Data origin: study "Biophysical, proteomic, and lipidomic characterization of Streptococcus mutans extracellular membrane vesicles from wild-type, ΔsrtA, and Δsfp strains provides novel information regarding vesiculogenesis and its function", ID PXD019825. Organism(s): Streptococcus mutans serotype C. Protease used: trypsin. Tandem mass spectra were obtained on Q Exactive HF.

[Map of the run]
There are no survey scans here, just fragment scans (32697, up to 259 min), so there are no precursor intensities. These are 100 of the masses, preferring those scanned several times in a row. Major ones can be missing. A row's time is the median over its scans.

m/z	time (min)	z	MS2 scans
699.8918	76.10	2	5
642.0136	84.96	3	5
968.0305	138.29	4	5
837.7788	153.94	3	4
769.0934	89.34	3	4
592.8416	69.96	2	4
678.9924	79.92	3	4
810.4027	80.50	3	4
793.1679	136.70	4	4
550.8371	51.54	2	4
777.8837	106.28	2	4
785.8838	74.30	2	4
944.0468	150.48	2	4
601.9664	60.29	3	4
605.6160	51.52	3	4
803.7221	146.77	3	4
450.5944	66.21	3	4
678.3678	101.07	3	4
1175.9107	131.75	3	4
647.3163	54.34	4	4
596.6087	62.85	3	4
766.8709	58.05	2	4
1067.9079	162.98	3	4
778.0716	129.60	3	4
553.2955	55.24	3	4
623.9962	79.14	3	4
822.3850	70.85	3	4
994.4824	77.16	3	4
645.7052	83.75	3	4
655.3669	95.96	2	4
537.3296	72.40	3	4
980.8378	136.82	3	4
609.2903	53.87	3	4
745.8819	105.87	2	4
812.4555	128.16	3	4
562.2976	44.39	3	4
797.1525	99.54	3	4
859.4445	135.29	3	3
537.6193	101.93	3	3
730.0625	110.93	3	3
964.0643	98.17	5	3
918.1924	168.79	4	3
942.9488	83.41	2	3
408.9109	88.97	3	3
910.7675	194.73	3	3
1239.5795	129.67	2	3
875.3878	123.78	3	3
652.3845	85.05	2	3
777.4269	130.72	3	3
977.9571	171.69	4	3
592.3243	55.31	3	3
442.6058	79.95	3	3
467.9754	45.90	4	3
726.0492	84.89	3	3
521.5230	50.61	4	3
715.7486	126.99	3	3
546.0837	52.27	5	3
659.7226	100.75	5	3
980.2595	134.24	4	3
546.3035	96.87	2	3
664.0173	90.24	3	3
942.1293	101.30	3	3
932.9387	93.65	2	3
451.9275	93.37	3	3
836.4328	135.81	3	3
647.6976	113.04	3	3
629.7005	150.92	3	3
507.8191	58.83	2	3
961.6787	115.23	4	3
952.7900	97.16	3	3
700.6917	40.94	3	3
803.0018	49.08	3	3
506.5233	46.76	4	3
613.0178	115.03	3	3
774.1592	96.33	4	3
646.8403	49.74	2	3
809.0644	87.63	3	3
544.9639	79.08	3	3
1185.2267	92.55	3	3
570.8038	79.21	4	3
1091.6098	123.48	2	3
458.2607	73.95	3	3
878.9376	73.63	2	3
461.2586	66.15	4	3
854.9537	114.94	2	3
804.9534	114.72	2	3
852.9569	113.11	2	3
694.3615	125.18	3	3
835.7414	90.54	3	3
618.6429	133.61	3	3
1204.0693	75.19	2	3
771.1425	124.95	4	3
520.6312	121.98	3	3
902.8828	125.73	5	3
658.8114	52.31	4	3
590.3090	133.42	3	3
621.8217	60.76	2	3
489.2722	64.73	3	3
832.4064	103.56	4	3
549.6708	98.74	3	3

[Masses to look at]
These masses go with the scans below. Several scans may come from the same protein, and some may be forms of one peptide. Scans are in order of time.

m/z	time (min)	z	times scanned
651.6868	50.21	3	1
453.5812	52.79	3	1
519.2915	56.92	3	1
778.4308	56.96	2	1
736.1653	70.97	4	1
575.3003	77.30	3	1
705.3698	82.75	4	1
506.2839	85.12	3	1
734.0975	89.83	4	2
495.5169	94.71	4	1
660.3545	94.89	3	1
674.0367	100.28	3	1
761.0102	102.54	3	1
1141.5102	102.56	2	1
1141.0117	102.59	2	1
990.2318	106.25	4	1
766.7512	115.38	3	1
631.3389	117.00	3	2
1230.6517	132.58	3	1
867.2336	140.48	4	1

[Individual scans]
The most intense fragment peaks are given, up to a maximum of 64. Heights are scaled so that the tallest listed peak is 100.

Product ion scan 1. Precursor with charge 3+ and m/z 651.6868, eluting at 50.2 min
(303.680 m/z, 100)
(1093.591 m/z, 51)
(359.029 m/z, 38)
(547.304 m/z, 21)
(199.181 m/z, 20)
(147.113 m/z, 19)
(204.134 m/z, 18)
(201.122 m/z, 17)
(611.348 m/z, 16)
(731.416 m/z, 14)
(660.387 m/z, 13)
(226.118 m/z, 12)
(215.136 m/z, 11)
Ions assigned: 1093.591 [y10+] | 547.304 [y5+] | 147.113 [y1+] | 204.134 [y2+] | 201.122 [y4-NH3++] | 611.348 [y11++] | 731.416 [y7+] | 660.387 [y6+] | 226.118 [internal PQ] | 215.136 [internal TI]
Candidate peptides: {"FDQEVIKPQHAIETIGK": 0.90}
From: Acetolactate synthase (IGS65_006660, A0AAX1K113)

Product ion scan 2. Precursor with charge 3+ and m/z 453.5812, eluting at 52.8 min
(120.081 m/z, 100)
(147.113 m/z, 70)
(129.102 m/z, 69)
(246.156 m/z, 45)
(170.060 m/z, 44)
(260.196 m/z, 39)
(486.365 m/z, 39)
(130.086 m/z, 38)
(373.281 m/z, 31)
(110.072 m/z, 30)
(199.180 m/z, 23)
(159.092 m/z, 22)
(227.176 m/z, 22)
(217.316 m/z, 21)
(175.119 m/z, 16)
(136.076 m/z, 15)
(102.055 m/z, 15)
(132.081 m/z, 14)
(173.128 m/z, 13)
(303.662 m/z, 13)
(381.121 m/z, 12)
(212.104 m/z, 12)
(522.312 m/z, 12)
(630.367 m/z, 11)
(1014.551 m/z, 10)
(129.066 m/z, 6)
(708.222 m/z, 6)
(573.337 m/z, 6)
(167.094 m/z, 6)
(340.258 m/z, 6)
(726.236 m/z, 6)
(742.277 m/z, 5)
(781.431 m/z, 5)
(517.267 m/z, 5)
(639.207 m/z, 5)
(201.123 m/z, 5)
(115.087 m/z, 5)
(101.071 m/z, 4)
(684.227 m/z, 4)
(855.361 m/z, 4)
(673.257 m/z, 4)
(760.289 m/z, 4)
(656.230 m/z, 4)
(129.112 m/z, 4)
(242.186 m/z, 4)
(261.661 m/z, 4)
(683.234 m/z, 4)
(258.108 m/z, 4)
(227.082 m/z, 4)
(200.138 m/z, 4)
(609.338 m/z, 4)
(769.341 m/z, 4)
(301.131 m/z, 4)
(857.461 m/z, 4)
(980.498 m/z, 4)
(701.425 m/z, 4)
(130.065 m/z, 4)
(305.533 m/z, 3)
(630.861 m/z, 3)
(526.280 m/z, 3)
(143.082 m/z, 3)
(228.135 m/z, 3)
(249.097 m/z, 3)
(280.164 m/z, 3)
Ions assigned: 147.113 [y1+] | 129.102 [y1-H2O+] | 260.196 [y2+] | 486.365 [y4+] | 130.086 [y1-NH3+] | 373.281 [y3+] | 110.072 [H immonium] | 136.076 [Y immonium] | 102.055 [E immonium] | 340.258 [internal LLL] | 742.277 [b6-H2O+] | 855.361 [b7-H2O+] | 673.257 [b5+] | 760.289 [b6+] | 656.230 [b5-NH3+] | 242.186 [y2-H2O+]
Candidate peptides: {"NYHEESLLLIK": 0.99}
From: Gfo/Idh/MocA family oxidoreductase (IGS65_001655, A0AAX1K433)

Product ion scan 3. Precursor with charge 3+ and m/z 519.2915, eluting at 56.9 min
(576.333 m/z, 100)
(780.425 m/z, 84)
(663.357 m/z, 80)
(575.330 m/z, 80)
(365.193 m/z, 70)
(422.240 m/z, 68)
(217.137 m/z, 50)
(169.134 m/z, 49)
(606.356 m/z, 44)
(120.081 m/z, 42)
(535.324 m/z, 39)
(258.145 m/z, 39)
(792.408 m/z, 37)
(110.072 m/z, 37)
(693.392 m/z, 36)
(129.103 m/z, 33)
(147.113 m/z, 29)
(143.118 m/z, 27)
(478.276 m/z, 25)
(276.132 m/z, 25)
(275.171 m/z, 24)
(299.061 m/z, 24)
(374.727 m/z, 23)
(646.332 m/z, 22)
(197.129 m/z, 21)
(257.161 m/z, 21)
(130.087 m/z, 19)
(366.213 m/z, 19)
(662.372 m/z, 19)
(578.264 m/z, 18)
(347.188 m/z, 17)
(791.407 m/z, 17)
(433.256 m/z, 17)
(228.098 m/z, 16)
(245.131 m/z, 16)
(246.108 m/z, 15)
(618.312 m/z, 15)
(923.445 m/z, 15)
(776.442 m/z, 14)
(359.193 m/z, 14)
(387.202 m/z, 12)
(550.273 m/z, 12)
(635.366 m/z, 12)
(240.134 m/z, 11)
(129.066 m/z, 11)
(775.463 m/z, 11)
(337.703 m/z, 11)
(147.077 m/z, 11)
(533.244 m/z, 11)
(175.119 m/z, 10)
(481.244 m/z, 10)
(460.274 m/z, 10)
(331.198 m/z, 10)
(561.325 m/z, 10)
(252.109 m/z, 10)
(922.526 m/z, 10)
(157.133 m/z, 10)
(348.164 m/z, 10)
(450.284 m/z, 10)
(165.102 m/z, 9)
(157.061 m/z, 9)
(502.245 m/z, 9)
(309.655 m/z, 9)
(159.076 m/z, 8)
Ions assigned: 780.425 [y7+] | 663.357 [b6+] | 365.193 [b3+] | 422.240 [y3+] | 606.356 [y5+] | 120.081 [F immonium] | 535.324 [y4+] | 258.145 [y2-NH3+] | 110.072 [H immonium] | 693.392 [y6+] | 129.103 [y1-H2O+] | 147.113 [y1+] | 478.276 [b4+] | 276.132 [internal FQ] | 275.171 [y2+] | 646.332 [b6-NH3+] | 257.161 [y2-H2O+] | 130.087 [y1-NH3+] | 228.098 [internal SSA-H2O] | 246.108 [internal SSA] | 776.442 [b7+] | 359.193 [internal ISSA] | 635.366 [a6+] | 252.109 [internal NH] | 348.164 [b3-NH3+] | 450.284 [a4+] | 159.076 [internal SA]
Candidate peptides: {"LNHIQGISSAIFQK": 0.99}
From: Gfo/Idh/MocA family oxidoreductase (IGS65_001655, A0AAX1K433)
Probable co-eluting peptide: QLQEHFLTTLAEK [z=3] - 460.274 [y4+] | 561.325 [y5+] | 662.372 [y6+] | 922.526 [y8+]

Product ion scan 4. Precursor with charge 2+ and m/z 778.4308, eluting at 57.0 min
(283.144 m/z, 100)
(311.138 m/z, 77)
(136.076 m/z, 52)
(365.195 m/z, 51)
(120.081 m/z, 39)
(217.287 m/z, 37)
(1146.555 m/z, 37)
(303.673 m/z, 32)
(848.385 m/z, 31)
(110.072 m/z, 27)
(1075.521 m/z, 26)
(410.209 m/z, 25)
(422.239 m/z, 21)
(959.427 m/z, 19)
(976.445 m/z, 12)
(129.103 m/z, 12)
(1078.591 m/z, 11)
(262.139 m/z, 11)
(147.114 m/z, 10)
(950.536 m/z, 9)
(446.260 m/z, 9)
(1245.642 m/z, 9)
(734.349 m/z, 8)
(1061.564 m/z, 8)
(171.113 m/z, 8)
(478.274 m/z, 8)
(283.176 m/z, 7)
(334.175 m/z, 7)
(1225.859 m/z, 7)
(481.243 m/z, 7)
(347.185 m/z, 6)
Same neutral mass as scan 3, at another charge and at about the same time. Shared peaks include scan 3's b3+, b4+, y1+ and y3+.
Ions assigned: 365.195 [b3+] | 120.081 [F immonium] | 110.072 [H immonium] | 422.239 [y3+] | 129.103 [y1-H2O+] | 1078.591 [y10+] | 147.114 [y1+] | 950.536 [y9+] | 1061.564 [y10-NH3+] | 478.274 [b4+] | 347.185 [b3-H2O+]
Candidate peptides: {"LNHIQGISSAIFQK": 0.90}
From: Gfo/Idh/MocA family oxidoreductase (IGS65_001655, A0AAX1K433)
Probable co-eluting peptide: YFVAVQNC(cam)GAALDK [z=2] - 262.139 [y2+] | 311.138 [b2+] | 410.209 [b3+] | 446.260 [y4+] | 481.243 [b4+] | 734.349 [y7+] | 1075.521 [y10+] | 1146.555 [y11+]

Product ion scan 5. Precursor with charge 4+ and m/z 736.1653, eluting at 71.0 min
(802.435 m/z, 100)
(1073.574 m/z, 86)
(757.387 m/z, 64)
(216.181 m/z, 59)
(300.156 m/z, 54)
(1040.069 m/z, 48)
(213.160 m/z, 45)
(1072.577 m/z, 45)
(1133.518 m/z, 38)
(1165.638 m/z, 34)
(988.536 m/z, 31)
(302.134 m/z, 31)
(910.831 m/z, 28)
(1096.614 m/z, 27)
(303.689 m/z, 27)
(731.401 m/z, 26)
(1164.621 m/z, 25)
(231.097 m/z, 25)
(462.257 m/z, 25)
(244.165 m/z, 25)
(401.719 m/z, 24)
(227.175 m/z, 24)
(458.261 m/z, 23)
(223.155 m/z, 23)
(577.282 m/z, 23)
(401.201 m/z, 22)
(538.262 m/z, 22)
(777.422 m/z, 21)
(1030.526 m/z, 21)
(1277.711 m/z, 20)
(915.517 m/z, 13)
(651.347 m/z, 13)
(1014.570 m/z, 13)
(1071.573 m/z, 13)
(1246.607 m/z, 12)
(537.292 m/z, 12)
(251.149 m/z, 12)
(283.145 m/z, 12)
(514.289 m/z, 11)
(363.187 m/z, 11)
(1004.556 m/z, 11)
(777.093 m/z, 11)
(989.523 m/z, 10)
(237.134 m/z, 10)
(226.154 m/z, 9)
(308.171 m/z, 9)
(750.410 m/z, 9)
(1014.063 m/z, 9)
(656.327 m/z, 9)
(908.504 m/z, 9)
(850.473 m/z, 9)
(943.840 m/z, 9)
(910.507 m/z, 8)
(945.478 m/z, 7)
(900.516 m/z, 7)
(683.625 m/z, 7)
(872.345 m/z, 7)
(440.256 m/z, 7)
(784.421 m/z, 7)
Ions assigned: 802.435 [y7+] | 300.156 [internal EAV] | 1040.069 [y20++] | 213.160 [b2+] | 302.134 [internal TEA] | 1096.614 [y21++] | 731.401 [y21+++] | 462.257 [y4+] | 401.719 [y7++] | 458.261 [y8++] | 577.282 [y5+] | 401.201 [internal VTEA] | 777.422 [y22+++ 13C] | 1030.526 [y9+] | 915.517 [y8+] | 1014.570 [b20++ 13C] | 514.289 [b5+] | 363.187 [y3+] | 1004.556 [y19++] | 777.093 [y22+++] | 308.171 [internal AVH] | 750.410 [b7+] | 1014.063 [b20++] | 656.327 [internal PKDVSE] | 850.473 [b17++] | 910.507 [y26+++] | 784.421 [y7-H2O+]
Candidate peptides: {"IVTEAVHIATTGRPGPVVIDLPKDVSEK": 0.90}
From: Acetolactate synthase (IGS65_006660, A0AAX1K113)

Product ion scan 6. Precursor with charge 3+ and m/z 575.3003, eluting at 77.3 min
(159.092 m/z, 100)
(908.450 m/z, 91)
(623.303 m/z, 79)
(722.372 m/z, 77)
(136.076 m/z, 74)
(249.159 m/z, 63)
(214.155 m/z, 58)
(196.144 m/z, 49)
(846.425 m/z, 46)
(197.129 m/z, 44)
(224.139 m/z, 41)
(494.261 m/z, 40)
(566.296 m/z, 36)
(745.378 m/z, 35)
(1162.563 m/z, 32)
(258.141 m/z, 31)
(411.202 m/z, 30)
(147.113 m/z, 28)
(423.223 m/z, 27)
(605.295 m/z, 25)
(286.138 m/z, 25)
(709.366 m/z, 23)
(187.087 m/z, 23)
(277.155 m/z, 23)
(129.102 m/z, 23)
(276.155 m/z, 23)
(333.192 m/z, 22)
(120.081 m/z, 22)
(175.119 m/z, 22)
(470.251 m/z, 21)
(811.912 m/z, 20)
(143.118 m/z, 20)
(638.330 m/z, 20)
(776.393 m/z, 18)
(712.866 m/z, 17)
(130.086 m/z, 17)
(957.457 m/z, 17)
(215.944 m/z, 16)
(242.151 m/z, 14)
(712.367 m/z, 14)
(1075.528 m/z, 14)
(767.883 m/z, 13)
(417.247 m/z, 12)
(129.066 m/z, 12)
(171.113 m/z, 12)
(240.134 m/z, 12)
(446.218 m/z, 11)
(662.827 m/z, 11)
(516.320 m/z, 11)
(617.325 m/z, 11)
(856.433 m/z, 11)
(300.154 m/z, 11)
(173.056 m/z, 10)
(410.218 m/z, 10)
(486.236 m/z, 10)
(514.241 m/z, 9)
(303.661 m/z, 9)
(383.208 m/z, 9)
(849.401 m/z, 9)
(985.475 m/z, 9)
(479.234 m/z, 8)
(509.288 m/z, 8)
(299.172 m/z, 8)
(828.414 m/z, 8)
Ions assigned: nothing assigned
Candidate peptides: unassigned

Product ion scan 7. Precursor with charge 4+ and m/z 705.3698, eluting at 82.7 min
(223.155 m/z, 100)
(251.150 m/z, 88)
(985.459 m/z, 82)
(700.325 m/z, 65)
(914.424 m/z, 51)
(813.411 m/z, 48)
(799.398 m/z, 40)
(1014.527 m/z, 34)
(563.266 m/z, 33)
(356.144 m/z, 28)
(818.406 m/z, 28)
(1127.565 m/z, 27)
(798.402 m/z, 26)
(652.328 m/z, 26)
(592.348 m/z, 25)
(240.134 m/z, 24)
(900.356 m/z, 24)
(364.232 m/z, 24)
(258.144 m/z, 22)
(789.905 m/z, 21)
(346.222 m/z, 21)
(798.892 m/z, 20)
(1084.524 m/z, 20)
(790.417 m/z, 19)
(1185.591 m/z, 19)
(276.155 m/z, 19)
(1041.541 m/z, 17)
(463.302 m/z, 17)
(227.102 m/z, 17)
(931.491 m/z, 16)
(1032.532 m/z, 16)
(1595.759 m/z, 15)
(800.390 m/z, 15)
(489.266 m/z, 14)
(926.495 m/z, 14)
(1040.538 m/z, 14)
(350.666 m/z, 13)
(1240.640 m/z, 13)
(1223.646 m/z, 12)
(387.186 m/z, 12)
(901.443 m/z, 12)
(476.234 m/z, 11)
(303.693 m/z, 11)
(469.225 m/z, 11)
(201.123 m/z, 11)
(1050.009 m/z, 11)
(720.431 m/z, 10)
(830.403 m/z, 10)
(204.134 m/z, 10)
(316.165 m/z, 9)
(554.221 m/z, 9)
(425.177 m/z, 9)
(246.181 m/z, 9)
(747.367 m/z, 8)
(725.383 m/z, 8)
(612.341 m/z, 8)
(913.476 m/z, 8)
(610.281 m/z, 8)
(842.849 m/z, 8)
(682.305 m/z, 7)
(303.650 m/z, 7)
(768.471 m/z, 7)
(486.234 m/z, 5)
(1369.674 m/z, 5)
Ions assigned: 223.155 [a2+] | 251.150 [b2+] | 700.325 [y6+] | 813.411 [y7+] | 563.266 [y5+] | 356.144 [internal PEE] | 1127.565 [y10+] | 798.402 [y14++] | 592.348 [b5+] | 364.232 [b3+] | 258.144 [y2-H2O+] | 789.905 [b14++] | 346.222 [b3-H2O+] | 276.155 [y2+] | 1041.541 [y9+ 13C] | 463.302 [b4+] | 227.102 [internal PE] | 926.495 [y8+] | 1040.538 [y9+] | 350.666 [y6++] | 1240.640 [y11+] | 1223.646 [y11-NH3+] | 387.186 [y3-H2O+] | 476.234 [y4+] | 469.225 [internal PEEL] | 201.123 [internal LS] | 1050.009 [y19++] | 720.431 [b6+] | 316.165 [internal PAF] | 425.177 [internal HSAE] | 725.383 [b13++] | 612.341 [b11++] | 682.305 [y6-H2O+] | 1369.674 [y12+]
Candidate peptides: {"HIIVEKPAFSTPEELSNIIHSAEEK": 0.99}
From: Gfo/Idh/MocA family oxidoreductase (IGS65_001655, A0AAX1K433)
Probable co-eluting peptide: IATMKGDTITVADFYNEVK [z=3] - 246.181 [y2+] | 489.266 [y4+] | 652.328 [y5+] | 799.398 [y6+] | 818.406 [b8+] | 914.424 [y7+] | 931.491 [b9+] | 985.459 [y8+] | 1032.532 [b10+] | 1084.524 [y9+]

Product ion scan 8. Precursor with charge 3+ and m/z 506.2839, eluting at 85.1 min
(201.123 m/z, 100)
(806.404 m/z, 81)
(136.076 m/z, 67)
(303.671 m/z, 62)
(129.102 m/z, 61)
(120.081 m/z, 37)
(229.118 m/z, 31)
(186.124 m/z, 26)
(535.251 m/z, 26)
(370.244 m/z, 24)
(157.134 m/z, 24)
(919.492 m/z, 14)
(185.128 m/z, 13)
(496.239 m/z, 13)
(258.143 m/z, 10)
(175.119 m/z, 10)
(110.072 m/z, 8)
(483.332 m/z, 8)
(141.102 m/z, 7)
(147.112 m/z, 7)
Ions assigned: 201.123 [a2+] | 806.404 [y7+] | 129.102 [y1-H2O+] | 120.081 [F immonium] | 229.118 [b2+] | 186.124 [internal GK] | 370.244 [internal LAGK] | 157.134 [internal LA-CO] | 919.492 [y8+] | 185.128 [internal LA] | 496.239 [y4+] | 147.112 [y1+]
Candidate peptides: {"DLLAGKLPNVFSDK": 0.90}
From: Gfo/Idh/MocA family oxidoreductase (IGS65_001655, A0AAX1K433)

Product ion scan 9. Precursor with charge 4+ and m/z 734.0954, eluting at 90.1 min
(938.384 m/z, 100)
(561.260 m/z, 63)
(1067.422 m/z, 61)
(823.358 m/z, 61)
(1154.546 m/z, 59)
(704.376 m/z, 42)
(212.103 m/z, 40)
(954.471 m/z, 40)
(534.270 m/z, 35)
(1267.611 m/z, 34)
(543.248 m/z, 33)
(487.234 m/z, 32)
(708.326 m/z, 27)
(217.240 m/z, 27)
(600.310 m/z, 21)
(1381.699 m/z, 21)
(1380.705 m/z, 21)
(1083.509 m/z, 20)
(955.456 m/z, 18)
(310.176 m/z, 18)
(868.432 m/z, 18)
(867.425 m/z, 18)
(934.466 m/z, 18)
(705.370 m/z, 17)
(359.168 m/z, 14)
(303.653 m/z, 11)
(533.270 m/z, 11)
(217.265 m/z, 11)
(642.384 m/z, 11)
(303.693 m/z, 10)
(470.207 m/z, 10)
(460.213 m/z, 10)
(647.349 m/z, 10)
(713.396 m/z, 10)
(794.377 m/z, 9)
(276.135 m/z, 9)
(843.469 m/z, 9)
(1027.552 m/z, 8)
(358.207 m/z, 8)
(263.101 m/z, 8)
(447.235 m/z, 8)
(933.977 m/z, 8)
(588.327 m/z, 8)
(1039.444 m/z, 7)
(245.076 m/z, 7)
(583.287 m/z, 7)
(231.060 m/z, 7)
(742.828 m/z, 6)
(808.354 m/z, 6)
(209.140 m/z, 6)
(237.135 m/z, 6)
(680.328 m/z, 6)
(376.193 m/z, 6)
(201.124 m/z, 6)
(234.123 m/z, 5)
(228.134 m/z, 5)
Ions assigned: 938.384 [b8+] | 561.260 [b5+] | 1067.422 [b9+] | 823.358 [b7+] | 1154.546 [y10+] | 704.376 [y6+] | 212.103 [internal PN] | 954.471 [y8+] | 534.270 [y4+] | 1267.611 [y11+] | 543.248 [b5-H2O+] | 708.326 [b6+] | 600.310 [internal PNFQL] | 1381.699 [y12+ 13C] | 1380.705 [y12+] | 1083.509 [y9+] | 310.176 [y2+] | 868.432 [y7+ 13C] | 867.425 [y7+] | 359.168 [internal PNF] | 533.270 [a5+] | 460.213 [b4+] | 647.349 [y5+] | 713.396 [internal PNFQLL] | 276.135 [internal FQ] | 263.101 [internal FD] | 447.235 [y3+] | 933.977 [y16++] | 245.076 [internal DE] | 231.060 [internal DD] | 201.124 [internal IS]
Candidate peptides: {"RSESTFDDEPNFQLLAESYGISHYK": 0.99}
From: Acetolactate synthase (IGS65_006660, A0AAX1K113)

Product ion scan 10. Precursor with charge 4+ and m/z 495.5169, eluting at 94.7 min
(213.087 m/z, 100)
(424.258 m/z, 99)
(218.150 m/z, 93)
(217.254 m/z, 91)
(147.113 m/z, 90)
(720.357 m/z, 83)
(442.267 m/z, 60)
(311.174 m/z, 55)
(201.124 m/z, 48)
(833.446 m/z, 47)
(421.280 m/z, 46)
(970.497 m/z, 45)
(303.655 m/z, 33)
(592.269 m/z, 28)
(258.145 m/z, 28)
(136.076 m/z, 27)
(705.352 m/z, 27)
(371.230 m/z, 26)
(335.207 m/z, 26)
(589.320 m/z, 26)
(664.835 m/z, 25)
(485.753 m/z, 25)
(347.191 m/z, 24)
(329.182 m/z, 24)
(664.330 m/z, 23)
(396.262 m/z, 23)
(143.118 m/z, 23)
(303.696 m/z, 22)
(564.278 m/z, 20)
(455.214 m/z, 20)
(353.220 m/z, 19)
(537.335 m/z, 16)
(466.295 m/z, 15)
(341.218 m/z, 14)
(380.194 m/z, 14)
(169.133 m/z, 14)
Ions assigned: 213.087 [internal PD] | 424.258 [b4-H2O+] | 218.150 [y2+] | 147.113 [y1+] | 720.357 [y6+] | 442.267 [b4+] | 201.124 [y2-NH3+] | 833.446 [y7+] | 970.497 [y8+] | 592.269 [internal PDIEH] | 258.145 [b2+] | 705.352 [internal PDIEHL] | 371.230 [b3+] | 589.320 [y5+] | 664.835 [y11++ 13C] | 485.753 [y8++] | 347.191 [y3+] | 329.182 [y3-H2O+] | 664.330 [y11++] | 455.214 [internal PDIE] | 353.220 [b3-H2O+] | 537.335 [b5-H2O+] | 380.194 [internal IEH]
Candidate peptides: {"EKLALPDIEHLMLEEAK": 0.99}
From: Gfo/Idh/MocA family oxidoreductase (IGS65_001655, A0AAX1K433)

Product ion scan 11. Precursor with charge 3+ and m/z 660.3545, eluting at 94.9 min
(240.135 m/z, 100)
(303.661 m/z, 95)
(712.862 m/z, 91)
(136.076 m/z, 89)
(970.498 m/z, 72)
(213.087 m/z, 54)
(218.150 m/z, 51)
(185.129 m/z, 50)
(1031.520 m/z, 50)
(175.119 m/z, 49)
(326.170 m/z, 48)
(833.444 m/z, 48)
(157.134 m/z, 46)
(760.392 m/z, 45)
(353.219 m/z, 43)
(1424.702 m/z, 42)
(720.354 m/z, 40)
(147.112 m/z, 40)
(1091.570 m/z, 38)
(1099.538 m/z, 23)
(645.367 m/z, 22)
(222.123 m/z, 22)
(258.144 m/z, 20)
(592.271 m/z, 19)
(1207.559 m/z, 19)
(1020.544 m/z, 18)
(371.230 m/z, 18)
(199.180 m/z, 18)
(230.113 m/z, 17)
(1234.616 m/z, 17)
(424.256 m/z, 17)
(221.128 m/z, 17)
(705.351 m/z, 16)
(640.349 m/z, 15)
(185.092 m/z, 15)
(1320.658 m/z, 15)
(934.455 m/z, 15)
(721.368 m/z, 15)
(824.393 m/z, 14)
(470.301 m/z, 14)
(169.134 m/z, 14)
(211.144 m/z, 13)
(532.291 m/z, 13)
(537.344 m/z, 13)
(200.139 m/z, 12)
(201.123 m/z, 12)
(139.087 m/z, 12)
Same neutral mass as scan 10, at another charge and at about the same time. The peaks in common include that scan's b2+, b3+, y1+, y2+, y6+, y7+ and y8+.
Ions assigned: 240.135 [b2-H2O+] | 712.862 [y12++] | 970.498 [y8+] | 213.087 [internal PD] | 218.150 [y2+] | 185.129 [internal LA] | 326.170 [internal LPD] | 833.444 [y7+] | 157.134 [internal LA-CO] | 760.392 [y13-H2O++] | 353.219 [b3-H2O+] | 1424.702 [y12+] | 720.354 [y6+] | 147.112 [y1+] | 1099.538 [y9+] | 258.144 [b2+] | 592.271 [internal PDIEH] | 371.230 [b3+] | 424.256 [b4-H2O+] | 705.351 [internal PDIEHL] | 185.092 [internal PD-CO] | 211.144 [internal LP] | 537.344 [b5-H2O+] | 200.139 [y2-H2O+] | 201.123 [y2-NH3+]
Candidate peptides: {"EKLALPDIEHLMLEEAK": 0.98}
From: Gfo/Idh/MocA family oxidoreductase (IGS65_001655, A0AAX1K433)

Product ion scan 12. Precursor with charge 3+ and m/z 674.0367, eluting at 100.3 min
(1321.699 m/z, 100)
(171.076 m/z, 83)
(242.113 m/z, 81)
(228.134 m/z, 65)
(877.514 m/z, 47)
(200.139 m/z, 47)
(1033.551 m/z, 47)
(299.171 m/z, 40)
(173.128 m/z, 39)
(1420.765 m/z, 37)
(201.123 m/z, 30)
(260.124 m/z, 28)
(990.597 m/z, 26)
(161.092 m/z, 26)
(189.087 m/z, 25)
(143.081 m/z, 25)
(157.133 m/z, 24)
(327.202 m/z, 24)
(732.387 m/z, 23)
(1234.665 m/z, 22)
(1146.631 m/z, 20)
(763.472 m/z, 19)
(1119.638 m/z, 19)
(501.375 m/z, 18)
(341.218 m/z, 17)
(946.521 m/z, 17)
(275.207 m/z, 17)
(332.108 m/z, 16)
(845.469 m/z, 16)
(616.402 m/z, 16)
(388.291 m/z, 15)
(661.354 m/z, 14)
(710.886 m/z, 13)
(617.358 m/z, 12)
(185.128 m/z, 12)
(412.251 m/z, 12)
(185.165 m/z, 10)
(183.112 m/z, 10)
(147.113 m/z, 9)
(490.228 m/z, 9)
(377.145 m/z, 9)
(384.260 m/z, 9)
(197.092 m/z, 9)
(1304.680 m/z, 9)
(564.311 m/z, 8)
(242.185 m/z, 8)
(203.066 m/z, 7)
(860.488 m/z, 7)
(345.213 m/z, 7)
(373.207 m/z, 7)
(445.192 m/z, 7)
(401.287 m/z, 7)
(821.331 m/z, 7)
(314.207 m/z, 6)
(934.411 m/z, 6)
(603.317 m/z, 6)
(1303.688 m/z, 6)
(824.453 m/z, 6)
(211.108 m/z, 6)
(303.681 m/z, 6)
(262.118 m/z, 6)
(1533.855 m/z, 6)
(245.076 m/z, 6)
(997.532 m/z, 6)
Ions assigned: 1321.699 [y11+] | 171.076 [b2-H2O+] | 242.113 [b3-H2O+] | 228.134 [internal IN] | 877.514 [y7+] | 200.139 [internal IN-CO] | 299.171 [internal AIN] | 1420.765 [y12+] | 260.124 [b3+] | 990.597 [y8+] | 161.092 [a2+] | 189.087 [b2+] | 157.133 [internal AI-CO] | 327.202 [internal NLV] | 1234.665 [y10+] | 763.472 [y6+] | 1119.638 [y9+] | 501.375 [y4+] | 341.218 [internal INL] | 275.207 [y2+] | 332.108 [internal SDE] | 616.402 [y5+] | 388.291 [y3+] | 661.354 [y11++] | 710.886 [y12++] | 185.128 [internal AI] | 147.113 [y1+] | 490.228 [internal INFD] | 377.145 [internal NFD] | 1304.680 [y11-NH3+] | 242.185 [internal LK] | 203.066 [internal SD] | 860.488 [y7-NH3+] | 345.213 [a4+] | 373.207 [b4+] | 445.192 [internal SDEI] | 1303.688 [y11-H2O+] | 824.453 [y14++] | 262.118 [internal NF] | 1533.855 [y13+] | 245.076 [internal DE]
Candidate peptides: {"STAINLVSDEINFDILKK": 0.99}
From: YpmS family protein (IGS65_005025, A0AAX1K0F2)

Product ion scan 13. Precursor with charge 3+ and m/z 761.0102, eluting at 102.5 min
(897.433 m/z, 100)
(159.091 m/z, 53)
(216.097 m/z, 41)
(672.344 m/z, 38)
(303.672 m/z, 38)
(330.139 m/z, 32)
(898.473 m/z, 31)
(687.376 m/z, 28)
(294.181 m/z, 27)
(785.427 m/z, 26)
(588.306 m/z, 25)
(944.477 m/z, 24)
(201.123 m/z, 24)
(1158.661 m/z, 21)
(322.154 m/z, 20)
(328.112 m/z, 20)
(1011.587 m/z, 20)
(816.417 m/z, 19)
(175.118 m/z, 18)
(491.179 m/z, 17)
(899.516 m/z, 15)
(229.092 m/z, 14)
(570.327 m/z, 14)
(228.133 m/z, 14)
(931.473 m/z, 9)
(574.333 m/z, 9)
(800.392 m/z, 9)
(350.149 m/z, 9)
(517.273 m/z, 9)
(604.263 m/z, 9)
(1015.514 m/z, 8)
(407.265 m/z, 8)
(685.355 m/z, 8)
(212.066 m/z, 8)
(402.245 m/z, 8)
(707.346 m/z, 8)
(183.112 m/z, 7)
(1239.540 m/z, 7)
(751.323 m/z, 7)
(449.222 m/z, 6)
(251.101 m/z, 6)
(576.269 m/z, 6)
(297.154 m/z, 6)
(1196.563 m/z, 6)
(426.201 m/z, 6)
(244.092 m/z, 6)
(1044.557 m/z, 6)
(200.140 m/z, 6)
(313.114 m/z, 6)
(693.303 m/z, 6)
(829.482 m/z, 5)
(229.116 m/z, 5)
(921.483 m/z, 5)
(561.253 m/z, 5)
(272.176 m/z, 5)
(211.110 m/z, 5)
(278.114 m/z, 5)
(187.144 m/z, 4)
Ions assigned: 897.433 [y7+] | 159.091 [W immonium] | 216.097 [b2+] | 330.139 [b3+] | 294.181 [y2+] | 328.112 [internal PDD] | 491.179 [internal PDDY] | 570.327 [y4+] | 604.263 [internal PDDYL] | 407.265 [y3+] | 685.355 [y5+] | 751.323 [internal PDDYLF] | 449.222 [y7++] | 426.201 [b4-NH3+] | 313.114 [b3-NH3+] | 693.303 [y11-NH3++]
Candidate peptides: {"TNNLSYWYNNNPDDYLFK": 0.99}
From: ABC transporter ATP-binding protein (IGS65_002780, A0AAX1K4P6)

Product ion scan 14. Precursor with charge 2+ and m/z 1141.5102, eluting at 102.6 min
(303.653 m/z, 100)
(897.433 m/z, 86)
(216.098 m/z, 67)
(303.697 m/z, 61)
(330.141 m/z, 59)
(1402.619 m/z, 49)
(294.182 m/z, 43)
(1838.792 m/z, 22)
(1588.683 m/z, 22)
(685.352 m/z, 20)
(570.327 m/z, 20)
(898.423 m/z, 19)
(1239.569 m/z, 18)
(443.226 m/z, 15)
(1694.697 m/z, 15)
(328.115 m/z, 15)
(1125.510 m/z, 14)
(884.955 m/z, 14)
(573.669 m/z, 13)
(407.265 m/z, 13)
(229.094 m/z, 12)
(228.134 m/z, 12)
Ions assigned: 897.433 [y7+] | 216.098 [b2+] | 330.141 [b3+] | 1402.619 [y11+] | 294.182 [y2+] | 1838.792 [y14+] | 1588.683 [y12+] | 685.352 [y5+] | 570.327 [y4+] | 1239.569 [y10+] | 443.226 [b4+] | 1694.697 [b14-NH3+] | 328.115 [internal PDD] | 1125.510 [y9+] | 407.265 [y3+] | 229.094 [internal NN] | 228.134 [internal NL]
Candidate peptides: {"TNNLSYWYNNNPDDYLFK with an M+1 precursor": 0.99}
From: ABC transporter ATP-binding protein (IGS65_002780, A0AAX1K4P6)

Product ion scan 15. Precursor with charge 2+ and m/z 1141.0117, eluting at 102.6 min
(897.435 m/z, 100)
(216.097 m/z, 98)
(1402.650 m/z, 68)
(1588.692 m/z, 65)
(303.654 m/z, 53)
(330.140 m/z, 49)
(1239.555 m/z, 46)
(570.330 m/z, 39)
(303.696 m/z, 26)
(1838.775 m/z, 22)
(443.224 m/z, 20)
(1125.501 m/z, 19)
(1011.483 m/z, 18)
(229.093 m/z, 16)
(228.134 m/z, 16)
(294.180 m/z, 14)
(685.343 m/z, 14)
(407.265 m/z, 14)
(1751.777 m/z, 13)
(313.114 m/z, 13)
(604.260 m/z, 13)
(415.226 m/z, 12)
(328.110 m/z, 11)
Same neutral mass as scan 13, at another charge and at about the same time. Recurring here: that scan's b2+, b3+, y2+, y3+, y4+, y5+ and y7+.
Ions assigned: 897.435 [y7+] | 216.097 [b2+] | 1402.650 [y11+] | 1588.692 [y12+] | 330.140 [b3+] | 1239.555 [y10+] | 570.330 [y4+] | 1838.775 [y14+] | 443.224 [b4+] | 1125.501 [y9+] | 1011.483 [y8+] | 229.093 [internal NN] | 228.134 [internal NL] | 294.180 [y2+] | 685.343 [y5+] | 407.265 [y3+] | 1751.777 [y13+] | 313.114 [b3-NH3+] | 604.260 [internal PDDYL] | 415.226 [a4+] | 328.110 [internal PDD]
Candidate peptides: {"TNNLSYWYNNNPDDYLFK": 0.99}
From: ABC transporter ATP-binding protein (IGS65_002780, A0AAX1K4P6)

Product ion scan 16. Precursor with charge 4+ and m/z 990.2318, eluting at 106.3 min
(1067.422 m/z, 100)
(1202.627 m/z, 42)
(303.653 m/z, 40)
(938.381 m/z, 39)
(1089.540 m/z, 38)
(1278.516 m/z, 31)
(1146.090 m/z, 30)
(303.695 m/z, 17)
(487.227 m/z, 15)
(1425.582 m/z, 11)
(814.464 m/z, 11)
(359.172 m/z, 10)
Ions assigned: 1067.422 [b9+] | 1202.627 [y21++] | 938.381 [b8+] | 1089.540 [y19++] | 1278.516 [b11+] | 1146.090 [y20++] | 487.227 [internal PNFQ] | 1425.582 [b12+] | 814.464 [y7+] | 359.172 [internal PNF]
Candidate peptides: {"RSESTFDDEPNFQLLAESYGISHYKLDNPLTLEK with an M+1 precursor": 0.50, "RSESTFDDEPNFQ(deam)LLAESYGISHYKLDNPLTLEK": 0.10, "something unlisted": 0.40}
From: Acetolactate synthase (IGS65_006660, A0AAX1K113), if the peptide is right

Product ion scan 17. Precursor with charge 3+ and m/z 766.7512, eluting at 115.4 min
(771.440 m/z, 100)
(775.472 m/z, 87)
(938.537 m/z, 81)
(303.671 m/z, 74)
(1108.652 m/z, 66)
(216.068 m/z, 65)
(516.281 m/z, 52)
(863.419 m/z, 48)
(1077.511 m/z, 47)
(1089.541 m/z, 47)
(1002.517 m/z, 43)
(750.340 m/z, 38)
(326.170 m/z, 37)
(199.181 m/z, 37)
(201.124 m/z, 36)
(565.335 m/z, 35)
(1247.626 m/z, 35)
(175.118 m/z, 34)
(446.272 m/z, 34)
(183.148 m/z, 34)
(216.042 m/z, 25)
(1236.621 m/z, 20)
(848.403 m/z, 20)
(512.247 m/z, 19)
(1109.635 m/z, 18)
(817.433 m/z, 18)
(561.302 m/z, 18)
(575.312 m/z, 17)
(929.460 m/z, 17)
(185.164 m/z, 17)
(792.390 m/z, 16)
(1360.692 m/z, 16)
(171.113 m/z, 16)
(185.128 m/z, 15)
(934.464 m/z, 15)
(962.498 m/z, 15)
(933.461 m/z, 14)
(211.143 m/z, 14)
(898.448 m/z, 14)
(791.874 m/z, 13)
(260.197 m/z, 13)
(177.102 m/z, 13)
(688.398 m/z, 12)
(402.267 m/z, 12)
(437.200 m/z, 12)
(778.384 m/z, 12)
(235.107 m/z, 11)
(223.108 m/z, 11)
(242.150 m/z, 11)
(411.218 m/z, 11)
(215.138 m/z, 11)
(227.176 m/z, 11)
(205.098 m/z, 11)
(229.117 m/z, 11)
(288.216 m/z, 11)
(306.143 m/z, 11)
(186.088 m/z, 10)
Ions assigned: 775.472 [y7+] | 938.537 [y8+] | 1108.652 [y10+] | 516.281 [internal PIYAA] | 863.419 [b9+] | 1077.511 [b11+] | 750.340 [b8+] | 565.335 [y5+] | 1247.626 [b13+] | 1360.692 [b14+] | 962.498 [b10+] | 260.197 [y2+] | 402.267 [y4+] | 242.150 [internal GAL] | 306.143 [internal YAA] | 186.088 [internal GGA]
Candidate peptides: {"SDKFSGGALVDLGIYPIYAAIK": 0.99}
From: Gfo/Idh/MocA family oxidoreductase (IGS65_001655, A0AAX1K433)

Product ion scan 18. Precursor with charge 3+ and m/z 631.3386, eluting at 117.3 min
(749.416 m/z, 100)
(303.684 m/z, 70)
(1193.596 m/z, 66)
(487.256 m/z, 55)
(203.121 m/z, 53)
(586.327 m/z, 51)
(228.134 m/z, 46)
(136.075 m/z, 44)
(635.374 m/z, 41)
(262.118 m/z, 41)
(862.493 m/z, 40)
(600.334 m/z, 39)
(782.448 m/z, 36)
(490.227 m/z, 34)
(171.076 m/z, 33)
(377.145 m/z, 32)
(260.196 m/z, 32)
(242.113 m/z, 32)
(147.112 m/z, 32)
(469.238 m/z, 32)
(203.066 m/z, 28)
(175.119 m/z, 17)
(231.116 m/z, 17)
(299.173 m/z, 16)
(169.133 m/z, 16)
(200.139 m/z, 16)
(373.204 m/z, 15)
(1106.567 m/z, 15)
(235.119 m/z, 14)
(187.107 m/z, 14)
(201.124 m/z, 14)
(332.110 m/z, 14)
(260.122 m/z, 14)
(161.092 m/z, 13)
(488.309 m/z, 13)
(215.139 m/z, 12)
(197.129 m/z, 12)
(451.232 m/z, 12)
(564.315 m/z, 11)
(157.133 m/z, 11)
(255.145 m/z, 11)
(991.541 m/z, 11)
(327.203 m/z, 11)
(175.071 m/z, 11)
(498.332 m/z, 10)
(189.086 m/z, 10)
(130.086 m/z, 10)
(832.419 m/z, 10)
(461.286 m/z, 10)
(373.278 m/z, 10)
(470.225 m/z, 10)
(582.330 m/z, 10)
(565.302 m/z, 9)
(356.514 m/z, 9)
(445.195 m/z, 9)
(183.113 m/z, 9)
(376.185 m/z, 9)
Relative to scan 12, the neutral mass is about 128.09 Da lighter. The peaks in common include scan 12's b2+, b3+, b4+ and y1+. Moved by the same mass: scan 12's y3+ to 260.196 (y2+ here), y4+ to 373.278 (y3+ here), y5+ to 488.309 (y4+ here), y6+ to 635.374 (y5+ here), y7+ to 749.416 (y6+ here).
Ions assigned: 749.416 [y6+] | 1193.596 [y10+] | 487.256 [b5+] | 228.134 [internal IN] | 635.374 [y5+] | 262.118 [internal NF] | 862.493 [y7+] | 600.334 [b6+] | 490.227 [internal INFD] | 171.076 [b2-H2O+] | 377.145 [internal NFD] | 260.196 [y2+] | 242.113 [b3-H2O+] | 147.112 [y1+] | 469.238 [b5-H2O+] | 203.066 [internal SD] | 299.173 [internal AIN] | 200.139 [internal IN-CO] | 373.204 [b4+] | 1106.567 [y9+] | 187.107 [internal VS] | 332.110 [internal SDE] | 260.122 [b3+] | 161.092 [a2+] | 488.309 [y4+] | 991.541 [y8+] | 327.203 [internal NLV] | 175.071 [internal SD-CO] | 189.086 [b2+] | 130.086 [y1-NH3+] | 373.278 [y3+] | 470.225 [b5-NH3+] | 582.330 [b6-H2O+] | 376.185 [internal FDI]
Candidate peptides: {"STAINLVSDEINFDILK": 0.99}
From: YpmS family protein (IGS65_005025, A0AAX1K0F2)

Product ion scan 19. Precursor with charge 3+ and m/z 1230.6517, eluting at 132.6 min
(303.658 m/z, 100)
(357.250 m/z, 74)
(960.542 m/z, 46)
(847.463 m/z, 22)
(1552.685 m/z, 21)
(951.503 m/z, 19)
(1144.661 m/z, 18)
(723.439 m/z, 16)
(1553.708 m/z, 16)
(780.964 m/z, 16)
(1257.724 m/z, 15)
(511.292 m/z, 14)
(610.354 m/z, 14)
Ions assigned: 357.250 [y3+] | 960.542 [y9+] | 847.463 [y8+] | 1144.661 [y11+] | 610.354 [internal PGKEVV]
Candidate peptides: {"LANPGKEVVLFVGDGGFQMTNQELAILNGYGVPIK with an M+1 precursor": 0.50, "something unlisted": 0.50}
From: Acetolactate synthase (IGS65_006660, A0AAX1K113), if the peptide is right

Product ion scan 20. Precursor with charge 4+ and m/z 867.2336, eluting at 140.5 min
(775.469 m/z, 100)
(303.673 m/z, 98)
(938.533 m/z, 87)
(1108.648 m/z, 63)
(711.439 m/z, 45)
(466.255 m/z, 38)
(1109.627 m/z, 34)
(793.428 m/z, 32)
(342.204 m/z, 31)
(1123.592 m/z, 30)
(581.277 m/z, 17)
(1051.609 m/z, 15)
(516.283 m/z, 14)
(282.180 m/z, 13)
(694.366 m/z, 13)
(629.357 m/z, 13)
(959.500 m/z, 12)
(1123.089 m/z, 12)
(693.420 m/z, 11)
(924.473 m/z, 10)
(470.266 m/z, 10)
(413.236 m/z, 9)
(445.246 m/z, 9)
Compared with scan 17, this peptide measures about 1167.67 Da heavier. Shared peaks include that scan's y7+, y8+ and y10+.
Ions assigned: 775.469 [y7+] | 938.533 [y8+] | 1108.648 [y10+] | 711.439 [b7+] | 342.204 [b3+] | 1123.592 [b22++ 13C] | 1051.609 [y9+] | 516.283 [internal PIYAA] | 959.500 [b19++] | 1123.089 [b22++] | 693.420 [b7-H2O+] | 470.266 [b5+] | 413.236 [b4+] | 445.246 [internal PIYA]
Candidate peptides: {"DLLAGKLPNVFSDKFSGGALVDLGIYPIYAAIK": 0.90}
From: Gfo/Idh/MocA family oxidoreductase (IGS65_001655, A0AAX1K433)

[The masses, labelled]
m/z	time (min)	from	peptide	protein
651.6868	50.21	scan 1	FDQEVIKPQHAIETIGK	Acetolactate synthase (A0AAX1K113)
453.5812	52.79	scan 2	NYHEESLLLIK	Gfo/Idh/MocA family oxidoreductase (A0AAX1K433)
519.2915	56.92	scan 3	LNHIQGISSAIFQK	Gfo/Idh/MocA family oxidoreductase (A0AAX1K433)
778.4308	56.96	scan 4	LNHIQGISSAIFQK	Gfo/Idh/MocA family oxidoreductase (A0AAX1K433)
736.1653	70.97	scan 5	IVTEAVHIATTGRPGPVVIDLPKDVSEK	Acetolactate synthase (A0AAX1K113)
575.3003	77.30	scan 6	not assigned	-
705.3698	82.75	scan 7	HIIVEKPAFSTPEELSNIIHSAEEK	Gfo/Idh/MocA family oxidoreductase (A0AAX1K433)
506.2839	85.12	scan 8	DLLAGKLPNVFSDK	Gfo/Idh/MocA family oxidoreductase (A0AAX1K433)
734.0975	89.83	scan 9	RSESTFDDEPNFQLLAESYGISHYK	Acetolactate synthase (A0AAX1K113)
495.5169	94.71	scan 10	EKLALPDIEHLMLEEAK	Gfo/Idh/MocA family oxidoreductase (A0AAX1K433)
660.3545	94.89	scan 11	EKLALPDIEHLMLEEAK	Gfo/Idh/MocA family oxidoreductase (A0AAX1K433)
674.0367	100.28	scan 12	STAINLVSDEINFDILKK	YpmS family protein (A0AAX1K0F2)
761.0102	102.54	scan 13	TNNLSYWYNNNPDDYLFK	ABC transporter ATP-binding protein (A0AAX1K4P6)
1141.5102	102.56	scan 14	TNNLSYWYNNNPDDYLFK with an M+1 precursor	ABC transporter ATP-binding protein (A0AAX1K4P6)
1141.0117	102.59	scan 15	TNNLSYWYNNNPDDYLFK	ABC transporter ATP-binding protein (A0AAX1K4P6)
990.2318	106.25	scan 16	RSESTFDDEPNFQLLAESYGISHYKLDNPLTLEK with an M+1 precursor (only a guess)	Acetolactate synthase (A0AAX1K113), if the peptide is right
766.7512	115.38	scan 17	SDKFSGGALVDLGIYPIYAAIK	Gfo/Idh/MocA family oxidoreductase (A0AAX1K433)
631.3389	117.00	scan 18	STAINLVSDEINFDILK	YpmS family protein (A0AAX1K0F2)
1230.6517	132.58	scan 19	LANPGKEVVLFVGDGGFQMTNQELAILNGYGVPIK with an M+1 precursor (uncertain)	Acetolactate synthase (A0AAX1K113), if the peptide is right
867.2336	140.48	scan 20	DLLAGKLPNVFSDKFSGGALVDLGIYPIYAAIK	Gfo/Idh/MocA family oxidoreductase (A0AAX1K433)

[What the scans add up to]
- Scans 1, 5 and 9: 3 peptides of Acetolactate synthase (IGS65_006660, A0AAX1K113). These scans cover residues 147-174, 365-381 and 491-515 of its 567 residues. Scans 16 and 19 may belong here too.
- Scans 2, 3, 4, 7, 8, 10, 11, 17 and 20: 7 peptides of Gfo/Idh/MocA family oxidoreductase (IGS65_001655, A0AAX1K433). These scans cover residues 88-112, 122-132, 156-188, 247-260 and 266-282 of its 326 residues.
- Scans 12 and 18: 2 peptides of YpmS family protein (IGS65_005025, A0AAX1K0F2). These scans cover residues 180-197 of its 199 residues.